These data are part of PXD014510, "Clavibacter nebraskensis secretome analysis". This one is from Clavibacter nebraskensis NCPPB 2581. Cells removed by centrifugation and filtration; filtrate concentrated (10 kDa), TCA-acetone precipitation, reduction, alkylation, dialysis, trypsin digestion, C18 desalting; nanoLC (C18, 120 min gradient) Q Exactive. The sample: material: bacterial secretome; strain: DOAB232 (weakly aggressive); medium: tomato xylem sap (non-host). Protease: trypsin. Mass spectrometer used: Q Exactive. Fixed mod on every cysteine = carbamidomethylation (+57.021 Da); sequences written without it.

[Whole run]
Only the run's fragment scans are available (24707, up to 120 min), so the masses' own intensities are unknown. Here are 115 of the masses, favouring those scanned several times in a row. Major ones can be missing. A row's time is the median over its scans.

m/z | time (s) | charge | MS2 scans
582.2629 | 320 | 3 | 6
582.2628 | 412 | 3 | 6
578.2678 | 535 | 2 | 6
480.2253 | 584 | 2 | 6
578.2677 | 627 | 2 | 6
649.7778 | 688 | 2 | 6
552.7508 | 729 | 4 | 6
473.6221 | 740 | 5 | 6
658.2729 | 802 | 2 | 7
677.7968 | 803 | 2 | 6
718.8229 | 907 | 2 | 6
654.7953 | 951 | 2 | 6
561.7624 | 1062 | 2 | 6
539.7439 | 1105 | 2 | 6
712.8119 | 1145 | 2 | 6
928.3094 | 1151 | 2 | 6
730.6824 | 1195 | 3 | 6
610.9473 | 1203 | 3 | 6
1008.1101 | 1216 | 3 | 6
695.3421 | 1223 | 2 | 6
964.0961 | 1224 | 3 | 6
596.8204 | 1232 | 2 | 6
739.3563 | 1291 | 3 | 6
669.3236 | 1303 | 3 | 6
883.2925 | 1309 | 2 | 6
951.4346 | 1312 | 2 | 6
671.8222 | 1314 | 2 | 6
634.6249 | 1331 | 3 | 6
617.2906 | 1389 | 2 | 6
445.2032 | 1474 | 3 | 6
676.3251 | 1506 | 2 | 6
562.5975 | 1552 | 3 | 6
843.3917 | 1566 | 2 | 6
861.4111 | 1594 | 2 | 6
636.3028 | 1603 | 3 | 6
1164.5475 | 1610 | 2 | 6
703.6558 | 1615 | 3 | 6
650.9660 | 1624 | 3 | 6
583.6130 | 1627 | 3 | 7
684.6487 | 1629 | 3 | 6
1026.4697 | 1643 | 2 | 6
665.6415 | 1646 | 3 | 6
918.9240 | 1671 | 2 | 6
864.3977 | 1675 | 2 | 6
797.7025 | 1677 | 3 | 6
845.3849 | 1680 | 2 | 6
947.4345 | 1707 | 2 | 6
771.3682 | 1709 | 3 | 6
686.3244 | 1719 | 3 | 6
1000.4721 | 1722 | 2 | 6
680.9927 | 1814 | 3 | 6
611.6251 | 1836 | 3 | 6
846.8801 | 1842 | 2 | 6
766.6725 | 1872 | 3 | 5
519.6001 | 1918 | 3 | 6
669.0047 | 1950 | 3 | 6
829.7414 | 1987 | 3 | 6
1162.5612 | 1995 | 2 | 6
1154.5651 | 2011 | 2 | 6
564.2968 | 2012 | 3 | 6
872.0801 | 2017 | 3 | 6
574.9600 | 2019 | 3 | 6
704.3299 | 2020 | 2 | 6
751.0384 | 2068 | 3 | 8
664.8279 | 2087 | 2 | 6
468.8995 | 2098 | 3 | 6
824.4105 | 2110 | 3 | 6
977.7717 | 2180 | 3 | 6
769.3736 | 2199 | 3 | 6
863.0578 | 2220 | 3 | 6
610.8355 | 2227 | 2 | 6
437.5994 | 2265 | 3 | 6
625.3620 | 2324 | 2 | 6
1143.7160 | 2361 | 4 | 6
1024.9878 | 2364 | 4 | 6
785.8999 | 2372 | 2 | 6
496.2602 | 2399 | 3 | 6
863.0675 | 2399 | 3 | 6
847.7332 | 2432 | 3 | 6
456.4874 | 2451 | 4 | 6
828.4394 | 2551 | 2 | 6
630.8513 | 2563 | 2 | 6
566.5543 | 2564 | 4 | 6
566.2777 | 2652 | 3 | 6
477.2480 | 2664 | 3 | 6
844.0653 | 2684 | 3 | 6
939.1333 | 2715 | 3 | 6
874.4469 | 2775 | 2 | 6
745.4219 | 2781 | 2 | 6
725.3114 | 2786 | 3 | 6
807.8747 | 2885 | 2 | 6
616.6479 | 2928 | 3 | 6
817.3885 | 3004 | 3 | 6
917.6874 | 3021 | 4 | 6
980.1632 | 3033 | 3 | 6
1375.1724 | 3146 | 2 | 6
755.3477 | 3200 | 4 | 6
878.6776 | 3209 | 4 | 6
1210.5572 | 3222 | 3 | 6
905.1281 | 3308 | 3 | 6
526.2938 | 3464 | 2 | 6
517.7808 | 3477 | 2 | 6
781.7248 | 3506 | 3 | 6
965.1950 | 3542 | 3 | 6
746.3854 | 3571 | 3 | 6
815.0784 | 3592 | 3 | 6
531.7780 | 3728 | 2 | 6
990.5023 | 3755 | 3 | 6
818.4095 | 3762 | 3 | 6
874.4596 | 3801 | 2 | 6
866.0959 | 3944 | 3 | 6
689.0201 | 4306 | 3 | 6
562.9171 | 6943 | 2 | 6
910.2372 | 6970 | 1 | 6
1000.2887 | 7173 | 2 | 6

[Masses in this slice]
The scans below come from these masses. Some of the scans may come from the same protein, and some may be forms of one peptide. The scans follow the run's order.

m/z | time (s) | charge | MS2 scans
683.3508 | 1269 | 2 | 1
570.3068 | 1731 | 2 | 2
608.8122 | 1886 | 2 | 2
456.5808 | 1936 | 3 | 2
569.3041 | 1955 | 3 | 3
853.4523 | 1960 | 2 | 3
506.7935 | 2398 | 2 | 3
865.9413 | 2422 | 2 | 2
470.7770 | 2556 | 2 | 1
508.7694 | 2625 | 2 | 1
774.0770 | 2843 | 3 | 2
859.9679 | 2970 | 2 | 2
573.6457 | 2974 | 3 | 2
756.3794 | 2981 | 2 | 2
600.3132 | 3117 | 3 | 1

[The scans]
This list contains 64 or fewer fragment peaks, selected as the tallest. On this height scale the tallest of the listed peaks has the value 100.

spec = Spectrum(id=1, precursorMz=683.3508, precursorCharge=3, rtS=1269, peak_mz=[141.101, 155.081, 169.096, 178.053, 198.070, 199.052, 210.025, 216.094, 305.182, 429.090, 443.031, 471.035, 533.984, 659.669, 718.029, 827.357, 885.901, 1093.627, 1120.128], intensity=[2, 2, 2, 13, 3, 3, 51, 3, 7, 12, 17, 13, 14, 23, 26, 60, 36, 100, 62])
Peaks accounted for: no assignments
Peptide candidates: unassigned

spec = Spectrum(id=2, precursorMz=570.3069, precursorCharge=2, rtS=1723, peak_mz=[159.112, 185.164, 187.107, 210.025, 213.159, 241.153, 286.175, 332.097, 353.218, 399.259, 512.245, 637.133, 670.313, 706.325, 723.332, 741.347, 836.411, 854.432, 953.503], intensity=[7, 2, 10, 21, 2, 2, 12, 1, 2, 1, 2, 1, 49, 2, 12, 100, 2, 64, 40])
Peaks accounted for: 512.245 [y4]; 670.313 [y6 +TG]; 741.347 [y7 +A]; 854.432 [y8 +L]; 953.503 [y9 +V]; 187.107 [b2 +SV]; 286.175 [b3 +V]; 399.259 [b4 +L]; 159.112 [a2]; 185.164 [internal VL-CO]; 213.159 [internal VL]
Peptide candidates: {"SVVLATGSYSR": "confident"}

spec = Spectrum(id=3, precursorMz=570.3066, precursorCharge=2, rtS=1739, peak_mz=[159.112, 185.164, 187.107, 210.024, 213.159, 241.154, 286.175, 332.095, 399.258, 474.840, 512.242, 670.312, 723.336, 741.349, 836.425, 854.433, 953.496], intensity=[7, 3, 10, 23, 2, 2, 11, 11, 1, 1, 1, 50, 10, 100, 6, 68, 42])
Same precursor as scan 2 and at about the same time. Recurring here: scan 2's b2, b3, b4, y4, y6, y7, y8 and y9.
Peaks accounted for: 512.242 [y4]; 670.312 [y6 +TG]; 741.349 [y7 +A]; 854.433 [y8 +L]; 953.496 [y9 +V]; 187.107 [b2 +SV]; 286.175 [b3 +V]; 399.258 [b4 +L]; 723.336 [y7-H2O]; 836.425 [y8-H2O]; 159.112 [a2]; 185.164 [internal VL-CO]; 213.159 [internal VL]
Peptide candidates: {"SVVLATGSYSR": "confident"}

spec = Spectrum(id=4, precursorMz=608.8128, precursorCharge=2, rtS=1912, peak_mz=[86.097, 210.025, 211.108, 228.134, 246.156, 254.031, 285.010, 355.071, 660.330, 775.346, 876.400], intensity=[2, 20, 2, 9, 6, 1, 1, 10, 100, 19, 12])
Peaks accounted for: 246.156 [y2 +AR]; 660.330 [y6]; 775.346 [y7 +D]; 876.400 [y8 +T]; 228.134 [b2 +LN]; 211.108 [b2-NH3]; 86.097 [L/I immonium]
Peptide candidates: {"LNLTDPTTDAR": "confident"}

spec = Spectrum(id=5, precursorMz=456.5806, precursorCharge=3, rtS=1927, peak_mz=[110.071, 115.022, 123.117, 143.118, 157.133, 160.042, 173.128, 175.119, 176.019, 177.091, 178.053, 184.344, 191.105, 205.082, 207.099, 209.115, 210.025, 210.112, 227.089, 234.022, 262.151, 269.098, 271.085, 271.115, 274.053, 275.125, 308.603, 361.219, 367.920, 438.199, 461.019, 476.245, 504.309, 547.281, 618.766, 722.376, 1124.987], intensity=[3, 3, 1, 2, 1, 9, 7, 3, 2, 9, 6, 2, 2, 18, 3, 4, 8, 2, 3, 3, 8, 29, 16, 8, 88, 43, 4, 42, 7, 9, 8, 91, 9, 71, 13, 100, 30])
Peaks accounted for: 175.119 [y1 +R]; 262.151 [y2 +S]; 361.219 [y3 +V]; 476.245 [y4 +D]; 547.281 [y5 +A]; 722.376 [b7]; 157.133 [a2]; 110.071 [H immonium]
Peptide candidates: {"ALLHSAEVADVSR": "confident"}

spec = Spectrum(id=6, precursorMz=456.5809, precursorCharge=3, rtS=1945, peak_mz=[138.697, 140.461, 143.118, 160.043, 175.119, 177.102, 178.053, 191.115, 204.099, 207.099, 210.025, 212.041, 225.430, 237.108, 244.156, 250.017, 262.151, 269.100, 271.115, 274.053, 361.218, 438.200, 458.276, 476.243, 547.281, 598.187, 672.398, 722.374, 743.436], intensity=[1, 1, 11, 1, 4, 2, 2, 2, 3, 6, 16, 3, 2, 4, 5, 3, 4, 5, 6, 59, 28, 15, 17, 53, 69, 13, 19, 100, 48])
Same precursor as scan 5 and at about the same time. Recurring here: that scan's b7, y1, y2, y3, y4 and y5.
Peaks accounted for: 175.119 [y1 +R]; 262.151 [y2 +S]; 361.218 [y3 +V]; 476.243 [y4 +D]; 547.281 [y5 +A]; 722.374 [b7]
Peptide candidates: {"ALLHSAEVADVSR": "confident"}

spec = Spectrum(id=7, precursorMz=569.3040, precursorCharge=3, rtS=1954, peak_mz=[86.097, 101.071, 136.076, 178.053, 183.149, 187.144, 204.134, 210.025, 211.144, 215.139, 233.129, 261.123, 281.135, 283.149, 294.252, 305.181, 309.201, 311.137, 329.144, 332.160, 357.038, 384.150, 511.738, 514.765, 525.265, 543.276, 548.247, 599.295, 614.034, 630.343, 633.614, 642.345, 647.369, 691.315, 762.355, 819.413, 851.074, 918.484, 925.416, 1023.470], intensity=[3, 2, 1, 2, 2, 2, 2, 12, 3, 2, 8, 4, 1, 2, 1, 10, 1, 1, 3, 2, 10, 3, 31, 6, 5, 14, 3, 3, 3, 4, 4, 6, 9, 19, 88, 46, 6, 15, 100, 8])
Peaks accounted for: 204.134 [y2 +GK]; 305.181 [y3 +T]; 647.369 [y6 +QTI]; 819.413 [y8 +GD]; 918.484 [y9 +V]; 215.139 [b2 +LT]; 630.343 [y6-NH3]; 514.765 [y10-H2O(2+)]; 543.276 [b6-H2O]; 642.345 [b7-H2O]; 187.144 [a2]; 86.097 [L/I immonium]; 101.071 [Q immonium]
Peptide candidates: {"LTSGTTVQVGDQTITGK": "fairly confident"}

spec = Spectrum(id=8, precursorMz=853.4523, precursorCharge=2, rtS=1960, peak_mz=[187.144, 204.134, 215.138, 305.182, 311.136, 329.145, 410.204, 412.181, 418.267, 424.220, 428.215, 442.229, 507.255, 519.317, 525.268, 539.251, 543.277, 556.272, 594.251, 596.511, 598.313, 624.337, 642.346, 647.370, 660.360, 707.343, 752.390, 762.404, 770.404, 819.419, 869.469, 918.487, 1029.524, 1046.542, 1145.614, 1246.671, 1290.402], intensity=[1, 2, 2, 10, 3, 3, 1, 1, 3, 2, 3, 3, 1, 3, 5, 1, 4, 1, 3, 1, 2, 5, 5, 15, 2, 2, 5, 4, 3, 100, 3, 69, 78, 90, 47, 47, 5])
Same neutral mass as scan 7, at another charge and at about the same time. Recurring here: that scan's b2, y2, y3, y6, y8 and y9.
Peaks accounted for: 204.134 [y2 +GK]; 305.182 [y3 +T]; 418.267 [y4 +I]; 519.317 [y5 +T]; 647.370 [y6 +Q]; 762.404 [y7 +D]; 819.419 [y8 +G]; 918.487 [y9 +V]; 1046.542 [y10 +Q]; 1145.614 [y11 +V]; 1246.671 [y12 +T]; 215.138 [b2 +LT]; 660.360 [b7]; 1029.524 [y10-NH3]; 442.229 [b5-H2O]; 543.277 [b6-H2O]; 642.346 [b7-H2O]; 770.404 [b8-H2O]; 869.469 [b9-H2O]; 187.144 [a2]
Peptide candidates: {"LTSGTTVQVGDQTITGK": "confident"}

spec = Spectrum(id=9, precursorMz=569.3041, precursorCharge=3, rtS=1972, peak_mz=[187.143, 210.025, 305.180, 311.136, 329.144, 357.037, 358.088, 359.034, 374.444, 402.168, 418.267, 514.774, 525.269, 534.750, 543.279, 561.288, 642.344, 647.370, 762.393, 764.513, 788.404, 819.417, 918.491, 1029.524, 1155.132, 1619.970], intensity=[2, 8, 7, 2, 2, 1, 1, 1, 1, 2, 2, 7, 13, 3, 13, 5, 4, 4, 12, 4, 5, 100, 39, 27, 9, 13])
Same precursor as scan 7 and at about the same time. Recurring here: scan 7's y3, y6, y8 and y9.
Peaks accounted for: 305.180 [y3 +TGK]; 418.267 [y4 +I]; 647.370 [y6 +QT]; 762.393 [y7 +D]; 819.417 [y8 +G]; 918.491 [y9 +V]; 561.288 [b6]; 788.404 [b8 +VQ]; 1029.524 [y10-NH3]; 514.774 [y10-H2O(2+)]; 543.279 [b6-H2O]; 642.344 [b7-H2O]; 187.143 [a2]
Peptide candidates: {"LTSGTTVQVGDQTITGK": "fairly confident"}

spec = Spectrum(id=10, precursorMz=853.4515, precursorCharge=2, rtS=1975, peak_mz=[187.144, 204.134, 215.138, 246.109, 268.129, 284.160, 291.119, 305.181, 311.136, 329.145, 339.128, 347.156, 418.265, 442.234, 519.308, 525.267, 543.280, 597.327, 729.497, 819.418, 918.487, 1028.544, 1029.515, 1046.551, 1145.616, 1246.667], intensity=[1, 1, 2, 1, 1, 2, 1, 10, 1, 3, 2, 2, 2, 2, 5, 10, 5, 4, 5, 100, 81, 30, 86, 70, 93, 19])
Same precursor as scan 8 and at about the same time. Recurring here: that scan's y3, y4, y5, y8, y9, y10, y11 and y12.
Peaks accounted for: 204.134 [y2 +GK]; 305.181 [y3 +T]; 418.265 [y4 +I]; 519.308 [y5 +T]; 819.418 [y8 +GDQ]; 918.487 [y9 +V]; 1046.551 [y10 +Q]; 1145.616 [y11 +V]; 1246.667 [y12 +T]; 215.138 [b2 +LT]; 1028.544 [y10-H2O]; 1029.515 [y10-NH3]; 284.160 [b3-H2O]; 442.234 [b5-H2O]; 543.280 [b6-H2O]; 187.144 [a2]; 246.109 [internal TSG]; 347.156 [internal TSGT]
Peptide candidates: {"LTSGTTVQVGDQTITGK": "confident"}

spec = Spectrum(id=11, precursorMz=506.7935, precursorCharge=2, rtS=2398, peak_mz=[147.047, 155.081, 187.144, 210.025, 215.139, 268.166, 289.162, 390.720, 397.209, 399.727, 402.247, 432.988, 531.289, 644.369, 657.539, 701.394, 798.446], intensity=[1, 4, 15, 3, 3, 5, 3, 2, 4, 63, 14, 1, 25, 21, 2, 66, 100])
Peaks accounted for: 289.162 [y3 +GGR]; 402.247 [y4 +I]; 531.289 [y5 +E]; 644.369 [y6 +L]; 701.394 [y7 +G]; 798.446 [y8 +P]; 399.727 [y8(2+)]; 215.139 [b2 +TL]; 390.720 [y8-H2O(2+)]; 187.144 [a2]; 155.081 [internal PG]; 268.166 [internal LPG]; 397.209 [internal PGLE]
Peptide candidates: {"TLPGLEIGGR": "confident"}

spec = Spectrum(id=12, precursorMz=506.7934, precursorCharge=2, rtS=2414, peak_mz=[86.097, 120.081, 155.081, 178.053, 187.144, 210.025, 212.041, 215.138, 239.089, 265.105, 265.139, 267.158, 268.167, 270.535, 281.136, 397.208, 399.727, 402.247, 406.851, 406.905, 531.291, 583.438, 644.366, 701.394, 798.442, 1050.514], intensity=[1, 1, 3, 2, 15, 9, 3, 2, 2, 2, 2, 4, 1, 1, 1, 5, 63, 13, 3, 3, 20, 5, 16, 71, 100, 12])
Same precursor as scan 11 and at about the same time. Recurring here: scan 11's b2, y4, y5, y6, y7, y8 and y8(2+).
Peaks accounted for: 402.247 [y4]; 531.291 [y5 +E]; 644.366 [y6 +L]; 701.394 [y7 +G]; 798.442 [y8 +P]; 399.727 [y8(2+)]; 215.138 [b2 +TL]; 187.144 [a2]; 155.081 [internal PG]; 268.167 [internal LPG]; 397.208 [internal PGLE]; 86.097 [L/I immonium]
Peptide candidates: {"TLPGLEIGGR": "confident"}

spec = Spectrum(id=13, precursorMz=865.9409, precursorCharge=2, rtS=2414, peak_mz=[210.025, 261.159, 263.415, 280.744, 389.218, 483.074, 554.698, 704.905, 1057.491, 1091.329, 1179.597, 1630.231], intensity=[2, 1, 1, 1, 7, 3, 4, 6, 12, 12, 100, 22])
Peaks accounted for: 1179.597 [y13]; 261.159 [b2 +FL]; 389.218 [b3 +Q]
Peptide candidates: {"FLQYPGTTAGTGVYAGK": "tentative"}

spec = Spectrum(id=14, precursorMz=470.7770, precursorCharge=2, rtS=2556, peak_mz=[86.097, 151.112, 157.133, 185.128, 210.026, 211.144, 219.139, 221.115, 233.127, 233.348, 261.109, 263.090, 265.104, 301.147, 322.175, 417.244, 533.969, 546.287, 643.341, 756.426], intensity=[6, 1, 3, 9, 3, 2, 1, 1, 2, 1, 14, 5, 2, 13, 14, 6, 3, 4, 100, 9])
Peaks accounted for: 417.244 [y3 +LER]; 546.287 [y4 +E]; 643.341 [y5 +P]; 322.175 [y5(2+)]; 756.426 [y6 +L]; 185.128 [b2 +LA]; 157.133 [a2]; 211.144 [internal LP]; 86.097 [L/I immonium]
Peptide candidates: {"LALPELER": "confident"}

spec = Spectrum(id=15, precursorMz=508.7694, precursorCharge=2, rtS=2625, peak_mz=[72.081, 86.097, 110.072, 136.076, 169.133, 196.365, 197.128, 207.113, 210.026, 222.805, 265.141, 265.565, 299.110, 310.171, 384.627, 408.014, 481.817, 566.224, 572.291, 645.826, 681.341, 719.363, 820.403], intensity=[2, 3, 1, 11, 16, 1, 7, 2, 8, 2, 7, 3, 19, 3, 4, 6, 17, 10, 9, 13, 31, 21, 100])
Peaks accounted for: 572.291 [y5]; 719.363 [y6 +F]; 820.403 [y7 +T]; 197.128 [b2 +PV]; 169.133 [a2]; 72.081 [V immonium]
Peptide candidates: {"PVTFGWGPR": "leaning"}

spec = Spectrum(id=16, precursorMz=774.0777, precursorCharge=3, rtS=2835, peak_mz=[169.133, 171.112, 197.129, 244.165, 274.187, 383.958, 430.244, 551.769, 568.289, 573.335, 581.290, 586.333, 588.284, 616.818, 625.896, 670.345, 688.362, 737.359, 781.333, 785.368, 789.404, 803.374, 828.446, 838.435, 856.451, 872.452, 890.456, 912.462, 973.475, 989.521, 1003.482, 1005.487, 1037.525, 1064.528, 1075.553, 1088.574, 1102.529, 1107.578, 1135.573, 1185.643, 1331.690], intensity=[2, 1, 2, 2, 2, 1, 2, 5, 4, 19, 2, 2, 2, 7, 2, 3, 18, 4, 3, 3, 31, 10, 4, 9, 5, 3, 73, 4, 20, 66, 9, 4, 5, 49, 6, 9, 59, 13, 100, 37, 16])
Peaks accounted for: 274.187 [y2 +VR]; 573.335 [y5 +GIE]; 688.362 [y6 +D]; 789.404 [y7 +T]; 890.456 [y8 +T]; 989.521 [y9 +V]; 1088.574 [y10 +V]; 1185.643 [y11 +P]; 1075.553 [y20(2+)]; 171.112 [b2 +GL]; 670.345 [b6]; 838.435 [b8 +PA]; 1064.528 [b10 +PE]; 1135.573 [b11 +A]; 568.289 [b11(2+)]; 616.818 [b12(2+) +P]; 1331.690 [b13 +V]; 872.452 [y8-H2O]; 1107.578 [a11]; 169.133 [internal PV-CO]; 197.129 [internal PV]
Peptide candidates: {"GLLDDRPAPEAPVVTTDGIEVR": "confident"}

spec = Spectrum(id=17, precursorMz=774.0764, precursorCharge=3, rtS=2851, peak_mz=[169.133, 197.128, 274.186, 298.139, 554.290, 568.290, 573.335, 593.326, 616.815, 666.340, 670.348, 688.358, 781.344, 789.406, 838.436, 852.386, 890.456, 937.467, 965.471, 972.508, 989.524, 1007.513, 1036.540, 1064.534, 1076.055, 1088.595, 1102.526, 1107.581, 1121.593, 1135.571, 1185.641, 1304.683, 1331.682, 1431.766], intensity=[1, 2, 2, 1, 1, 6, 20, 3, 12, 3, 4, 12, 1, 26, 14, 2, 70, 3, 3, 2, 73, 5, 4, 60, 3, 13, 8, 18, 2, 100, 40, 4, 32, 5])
Same precursor as scan 16 and at about the same time. Recurring here: scan 16's y2, y5, y6, y7, y8, y9, y10 and y11.
Peaks accounted for: 274.186 [y2 +VR]; 573.335 [y5 +GIE]; 688.358 [y6 +D]; 789.406 [y7 +T]; 890.456 [y8 +T]; 989.524 [y9 +V]; 1088.595 [y10 +V]; 1185.641 [y11 +P]; 593.326 [y11(2+)]; 670.348 [b6]; 838.436 [b8 +PA]; 1064.534 [b10 +PE]; 1135.571 [b11 +A]; 568.290 [b11(2+)]; 616.815 [b12(2+) +P]; 1331.682 [b13 +V]; 666.340 [b13(2+)]; 972.508 [y9-NH3]; 1036.540 [a10]; 1107.581 [a11]; 169.133 [internal PV-CO]; 197.128 [internal PV]; 298.139 [internal APE]
Peptide candidates: {"GLLDDRPAPEAPVVTTDGIEVR": "confident"}

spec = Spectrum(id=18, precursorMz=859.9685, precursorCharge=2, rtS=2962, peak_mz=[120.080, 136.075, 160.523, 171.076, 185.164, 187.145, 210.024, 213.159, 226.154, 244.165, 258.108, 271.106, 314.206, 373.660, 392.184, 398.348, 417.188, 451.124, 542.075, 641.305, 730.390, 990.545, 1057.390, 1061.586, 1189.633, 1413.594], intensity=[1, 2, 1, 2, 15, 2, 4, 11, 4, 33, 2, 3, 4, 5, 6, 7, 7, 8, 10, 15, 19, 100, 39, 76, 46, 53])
Peaks accounted for: 244.165 [y2 +PK]; 990.545 [y8]; 1061.586 [y9 +A]; 1189.633 [y10 +Q]; 213.159 [b2 +VI]; 314.206 [b3 +T]; 226.154 [y2-H2O]; 641.305 [b6-NH3]; 185.164 [a2]; 258.108 [internal EQ]; 136.075 [Y immonium]
Peptide candidates: {"VITSEQALELDYIPK": "fairly confident"}

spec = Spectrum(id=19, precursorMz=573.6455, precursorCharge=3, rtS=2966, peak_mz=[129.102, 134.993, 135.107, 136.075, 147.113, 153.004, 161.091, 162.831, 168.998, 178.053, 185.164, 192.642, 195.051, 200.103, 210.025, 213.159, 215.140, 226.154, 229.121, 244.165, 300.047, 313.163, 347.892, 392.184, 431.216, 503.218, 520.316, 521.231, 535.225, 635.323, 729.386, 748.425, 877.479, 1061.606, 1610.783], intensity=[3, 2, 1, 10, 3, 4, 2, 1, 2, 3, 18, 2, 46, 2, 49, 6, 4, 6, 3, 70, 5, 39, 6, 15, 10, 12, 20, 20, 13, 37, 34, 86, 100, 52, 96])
The same neutral mass as scan 18, in a different charge state and at about the same time. Recurring here: scan 18's b2, y2 and y9.
Peaks accounted for: 147.113 [y1 +K]; 244.165 [y2 +P]; 520.316 [y4 +YI]; 748.425 [y6 +LD]; 877.479 [y7 +E]; 1061.606 [y9 +AL]; 213.159 [b2 +VI]; 729.386 [b7]; 129.102 [y1-H2O]; 226.154 [y2-H2O]; 185.164 [a2]; 200.103 [internal QA]; 215.140 [internal IT]; 229.121 [internal LD]; 392.184 [internal LDY]; 431.216 [internal ITSE]; 136.075 [Y immonium]
Peptide candidates: {"VITSEQALELDYIPK": "confident"}

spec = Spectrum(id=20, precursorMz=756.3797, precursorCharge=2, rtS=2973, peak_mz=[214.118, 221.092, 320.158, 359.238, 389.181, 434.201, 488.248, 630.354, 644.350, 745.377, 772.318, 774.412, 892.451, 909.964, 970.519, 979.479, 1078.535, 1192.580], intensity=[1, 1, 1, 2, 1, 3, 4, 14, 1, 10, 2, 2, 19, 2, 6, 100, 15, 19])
Peaks accounted for: 359.238 [y3 +IAR]; 630.354 [y6 +GVD]; 745.377 [y7 +D]; 892.451 [y8 +F]; 979.479 [y9 +S]; 1078.535 [y10 +V]; 1192.580 [y11 +N]; 221.092 [b2 +YG]; 320.158 [b3 +V]; 434.201 [b4 +N]; 214.118 [internal VN]
Peptide candidates: {"YGVNVSFDGVDIAR": "confident"}

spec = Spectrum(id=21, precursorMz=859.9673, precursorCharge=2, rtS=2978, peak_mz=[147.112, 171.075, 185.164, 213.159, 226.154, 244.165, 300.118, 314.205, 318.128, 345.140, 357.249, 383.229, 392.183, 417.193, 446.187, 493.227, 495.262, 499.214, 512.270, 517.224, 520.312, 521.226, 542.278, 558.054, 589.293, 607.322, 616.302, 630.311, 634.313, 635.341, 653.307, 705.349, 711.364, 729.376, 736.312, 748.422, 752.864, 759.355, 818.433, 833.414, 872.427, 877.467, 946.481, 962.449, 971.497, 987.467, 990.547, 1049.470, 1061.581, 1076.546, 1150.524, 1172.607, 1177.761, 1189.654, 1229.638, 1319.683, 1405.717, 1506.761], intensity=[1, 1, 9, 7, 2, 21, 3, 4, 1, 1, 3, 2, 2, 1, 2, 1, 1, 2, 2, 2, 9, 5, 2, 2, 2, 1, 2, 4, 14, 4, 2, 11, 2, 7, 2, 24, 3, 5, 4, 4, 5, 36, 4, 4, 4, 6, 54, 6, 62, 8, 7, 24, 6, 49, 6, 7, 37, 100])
The same precursor as scan 18 and at about the same time. Shared peaks include scan 18's b2, b3, y2, y8, y9 and y10.
Peaks accounted for: 147.112 [y1 +K]; 244.165 [y2 +P]; 357.249 [y3 +I]; 520.312 [y4 +Y]; 635.341 [y5 +D]; 748.422 [y6 +L]; 877.467 [y7 +E]; 990.547 [y8 +L]; 1061.581 [y9 +A]; 1189.654 [y10 +Q]; 1405.717 [y12 +SE]; 1506.761 [y13 +T]; 213.159 [b2 +VI]; 314.205 [b3 +T]; 729.376 [b7]; 971.497 [b9 +LE]; 226.154 [y2-H2O]; 1172.607 [y10-NH3]; 383.229 [b4-H2O]; 512.270 [b5-H2O]; 711.364 [b7-H2O]; 185.164 [a2]; 300.118 [internal TSE-H2O]; 318.128 [internal TSE]; 345.140 [internal SEQ]; 392.183 [internal LDY]; 446.187 [internal TSEQ]; 521.226 [internal ELDY]
Peptide candidates: {"VITSEQALELDYIPK": "confident"}

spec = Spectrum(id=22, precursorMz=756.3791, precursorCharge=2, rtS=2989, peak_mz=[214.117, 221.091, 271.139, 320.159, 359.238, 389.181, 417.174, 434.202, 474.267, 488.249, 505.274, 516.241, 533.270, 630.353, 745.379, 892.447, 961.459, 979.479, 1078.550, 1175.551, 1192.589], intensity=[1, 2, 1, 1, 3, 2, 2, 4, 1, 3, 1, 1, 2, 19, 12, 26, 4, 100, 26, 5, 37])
Same precursor as scan 20 and at about the same time. Shared peaks include that scan's b4, y3, y6, y7, y8, y9, y10 and y11.
Peaks accounted for: 359.238 [y3 +IAR]; 474.267 [y4 +D]; 630.353 [y6 +GV]; 745.379 [y7 +D]; 892.447 [y8 +F]; 979.479 [y9 +S]; 1078.550 [y10 +V]; 1192.589 [y11 +N]; 221.091 [b2 +YG]; 320.159 [b3 +V]; 434.202 [b4 +N]; 533.270 [b5 +V]; 417.174 [b4-NH3]; 516.241 [b5-NH3]; 505.274 [a5]; 214.117 [internal VN]; 271.139 [internal GVN]
Peptide candidates: {"YGVNVSFDGVDIAR": "confident"}

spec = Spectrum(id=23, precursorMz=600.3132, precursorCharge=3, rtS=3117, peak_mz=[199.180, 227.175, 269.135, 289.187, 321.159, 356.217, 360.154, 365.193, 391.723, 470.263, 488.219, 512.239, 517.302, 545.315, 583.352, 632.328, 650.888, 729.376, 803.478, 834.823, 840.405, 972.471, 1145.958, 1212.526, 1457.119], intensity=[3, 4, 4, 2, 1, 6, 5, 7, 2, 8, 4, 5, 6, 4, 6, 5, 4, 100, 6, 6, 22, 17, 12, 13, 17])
Peaks accounted for: 289.187 [y3 +AAK]; 517.302 [y5 +VE]; 632.328 [y6 +D]; 729.376 [y7 +P]; 365.193 [y7(2+)]; 972.471 [y9 +DQ]; 227.175 [b2 +LL]; 356.217 [b3 +E]; 583.352 [b5 +IN]; 840.405 [y8-NH3]; 199.180 [a2]; 360.154 [internal PFD]; 470.263 [internal LEIN]; 488.219 [internal PFDQ]; 512.239 [internal PDVEA]
Peptide candidates: {"LLEINPFDQPDVEAAK": "confident"}

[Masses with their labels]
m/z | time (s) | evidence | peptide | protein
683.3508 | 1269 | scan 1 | unassigned | -
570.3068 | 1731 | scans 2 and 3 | SVVLATGSYSR | lpdB
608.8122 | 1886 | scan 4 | LNLTDPTTDAR | pgiA
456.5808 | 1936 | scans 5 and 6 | ALLHSAEVADVSR | lpdB
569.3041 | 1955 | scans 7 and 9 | LTSGTTVQVGDQTITGK | lpdB
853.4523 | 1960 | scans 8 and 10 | LTSGTTVQVGDQTITGK | lpdB
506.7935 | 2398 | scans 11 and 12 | TLPGLEIGGR | lpdB
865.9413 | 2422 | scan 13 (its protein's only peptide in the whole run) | FLQYPGTTAGTGVYAGK (uncertain) | Transcriptional regulator, LytR family (A0AAI8ZGD6), if the peptide is right (rests on one peptide)
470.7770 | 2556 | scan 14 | LALPELER | pgiA
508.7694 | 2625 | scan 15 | PVTFGWGPR (uncertain) | pgiA, if the peptide is right
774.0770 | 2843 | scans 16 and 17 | GLLDDRPAPEAPVVTTDGIEVR | pgiA
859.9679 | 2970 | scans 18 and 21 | VITSEQALELDYIPK | lpdB
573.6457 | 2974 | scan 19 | VITSEQALELDYIPK | lpdB
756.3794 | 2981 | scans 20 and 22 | YGVNVSFDGVDIAR | lpdB
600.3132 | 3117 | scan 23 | LLEINPFDQPDVEAAK | pgiA

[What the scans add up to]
- Scans 2, 3, 5, 6, 7, 8, 9, 10, 11, 12, 18, 19, 20, 21 and 22: 6 peptides of Dihydrolipoyl dehydrogenase (lpdB, A0AAI8ZII5). These scans cover residues 53-65, 70-83 and 117-169 of its 457 residues.
- Scans 4, 14, 16, 17 and 23: 4 peptides of PgiA protein (pgiA, A0AAI8ZIK9). These scans cover residues 345-360, 365-386, 424-431 and 514-524 of its 531 residues. Scan 15 may belong here too.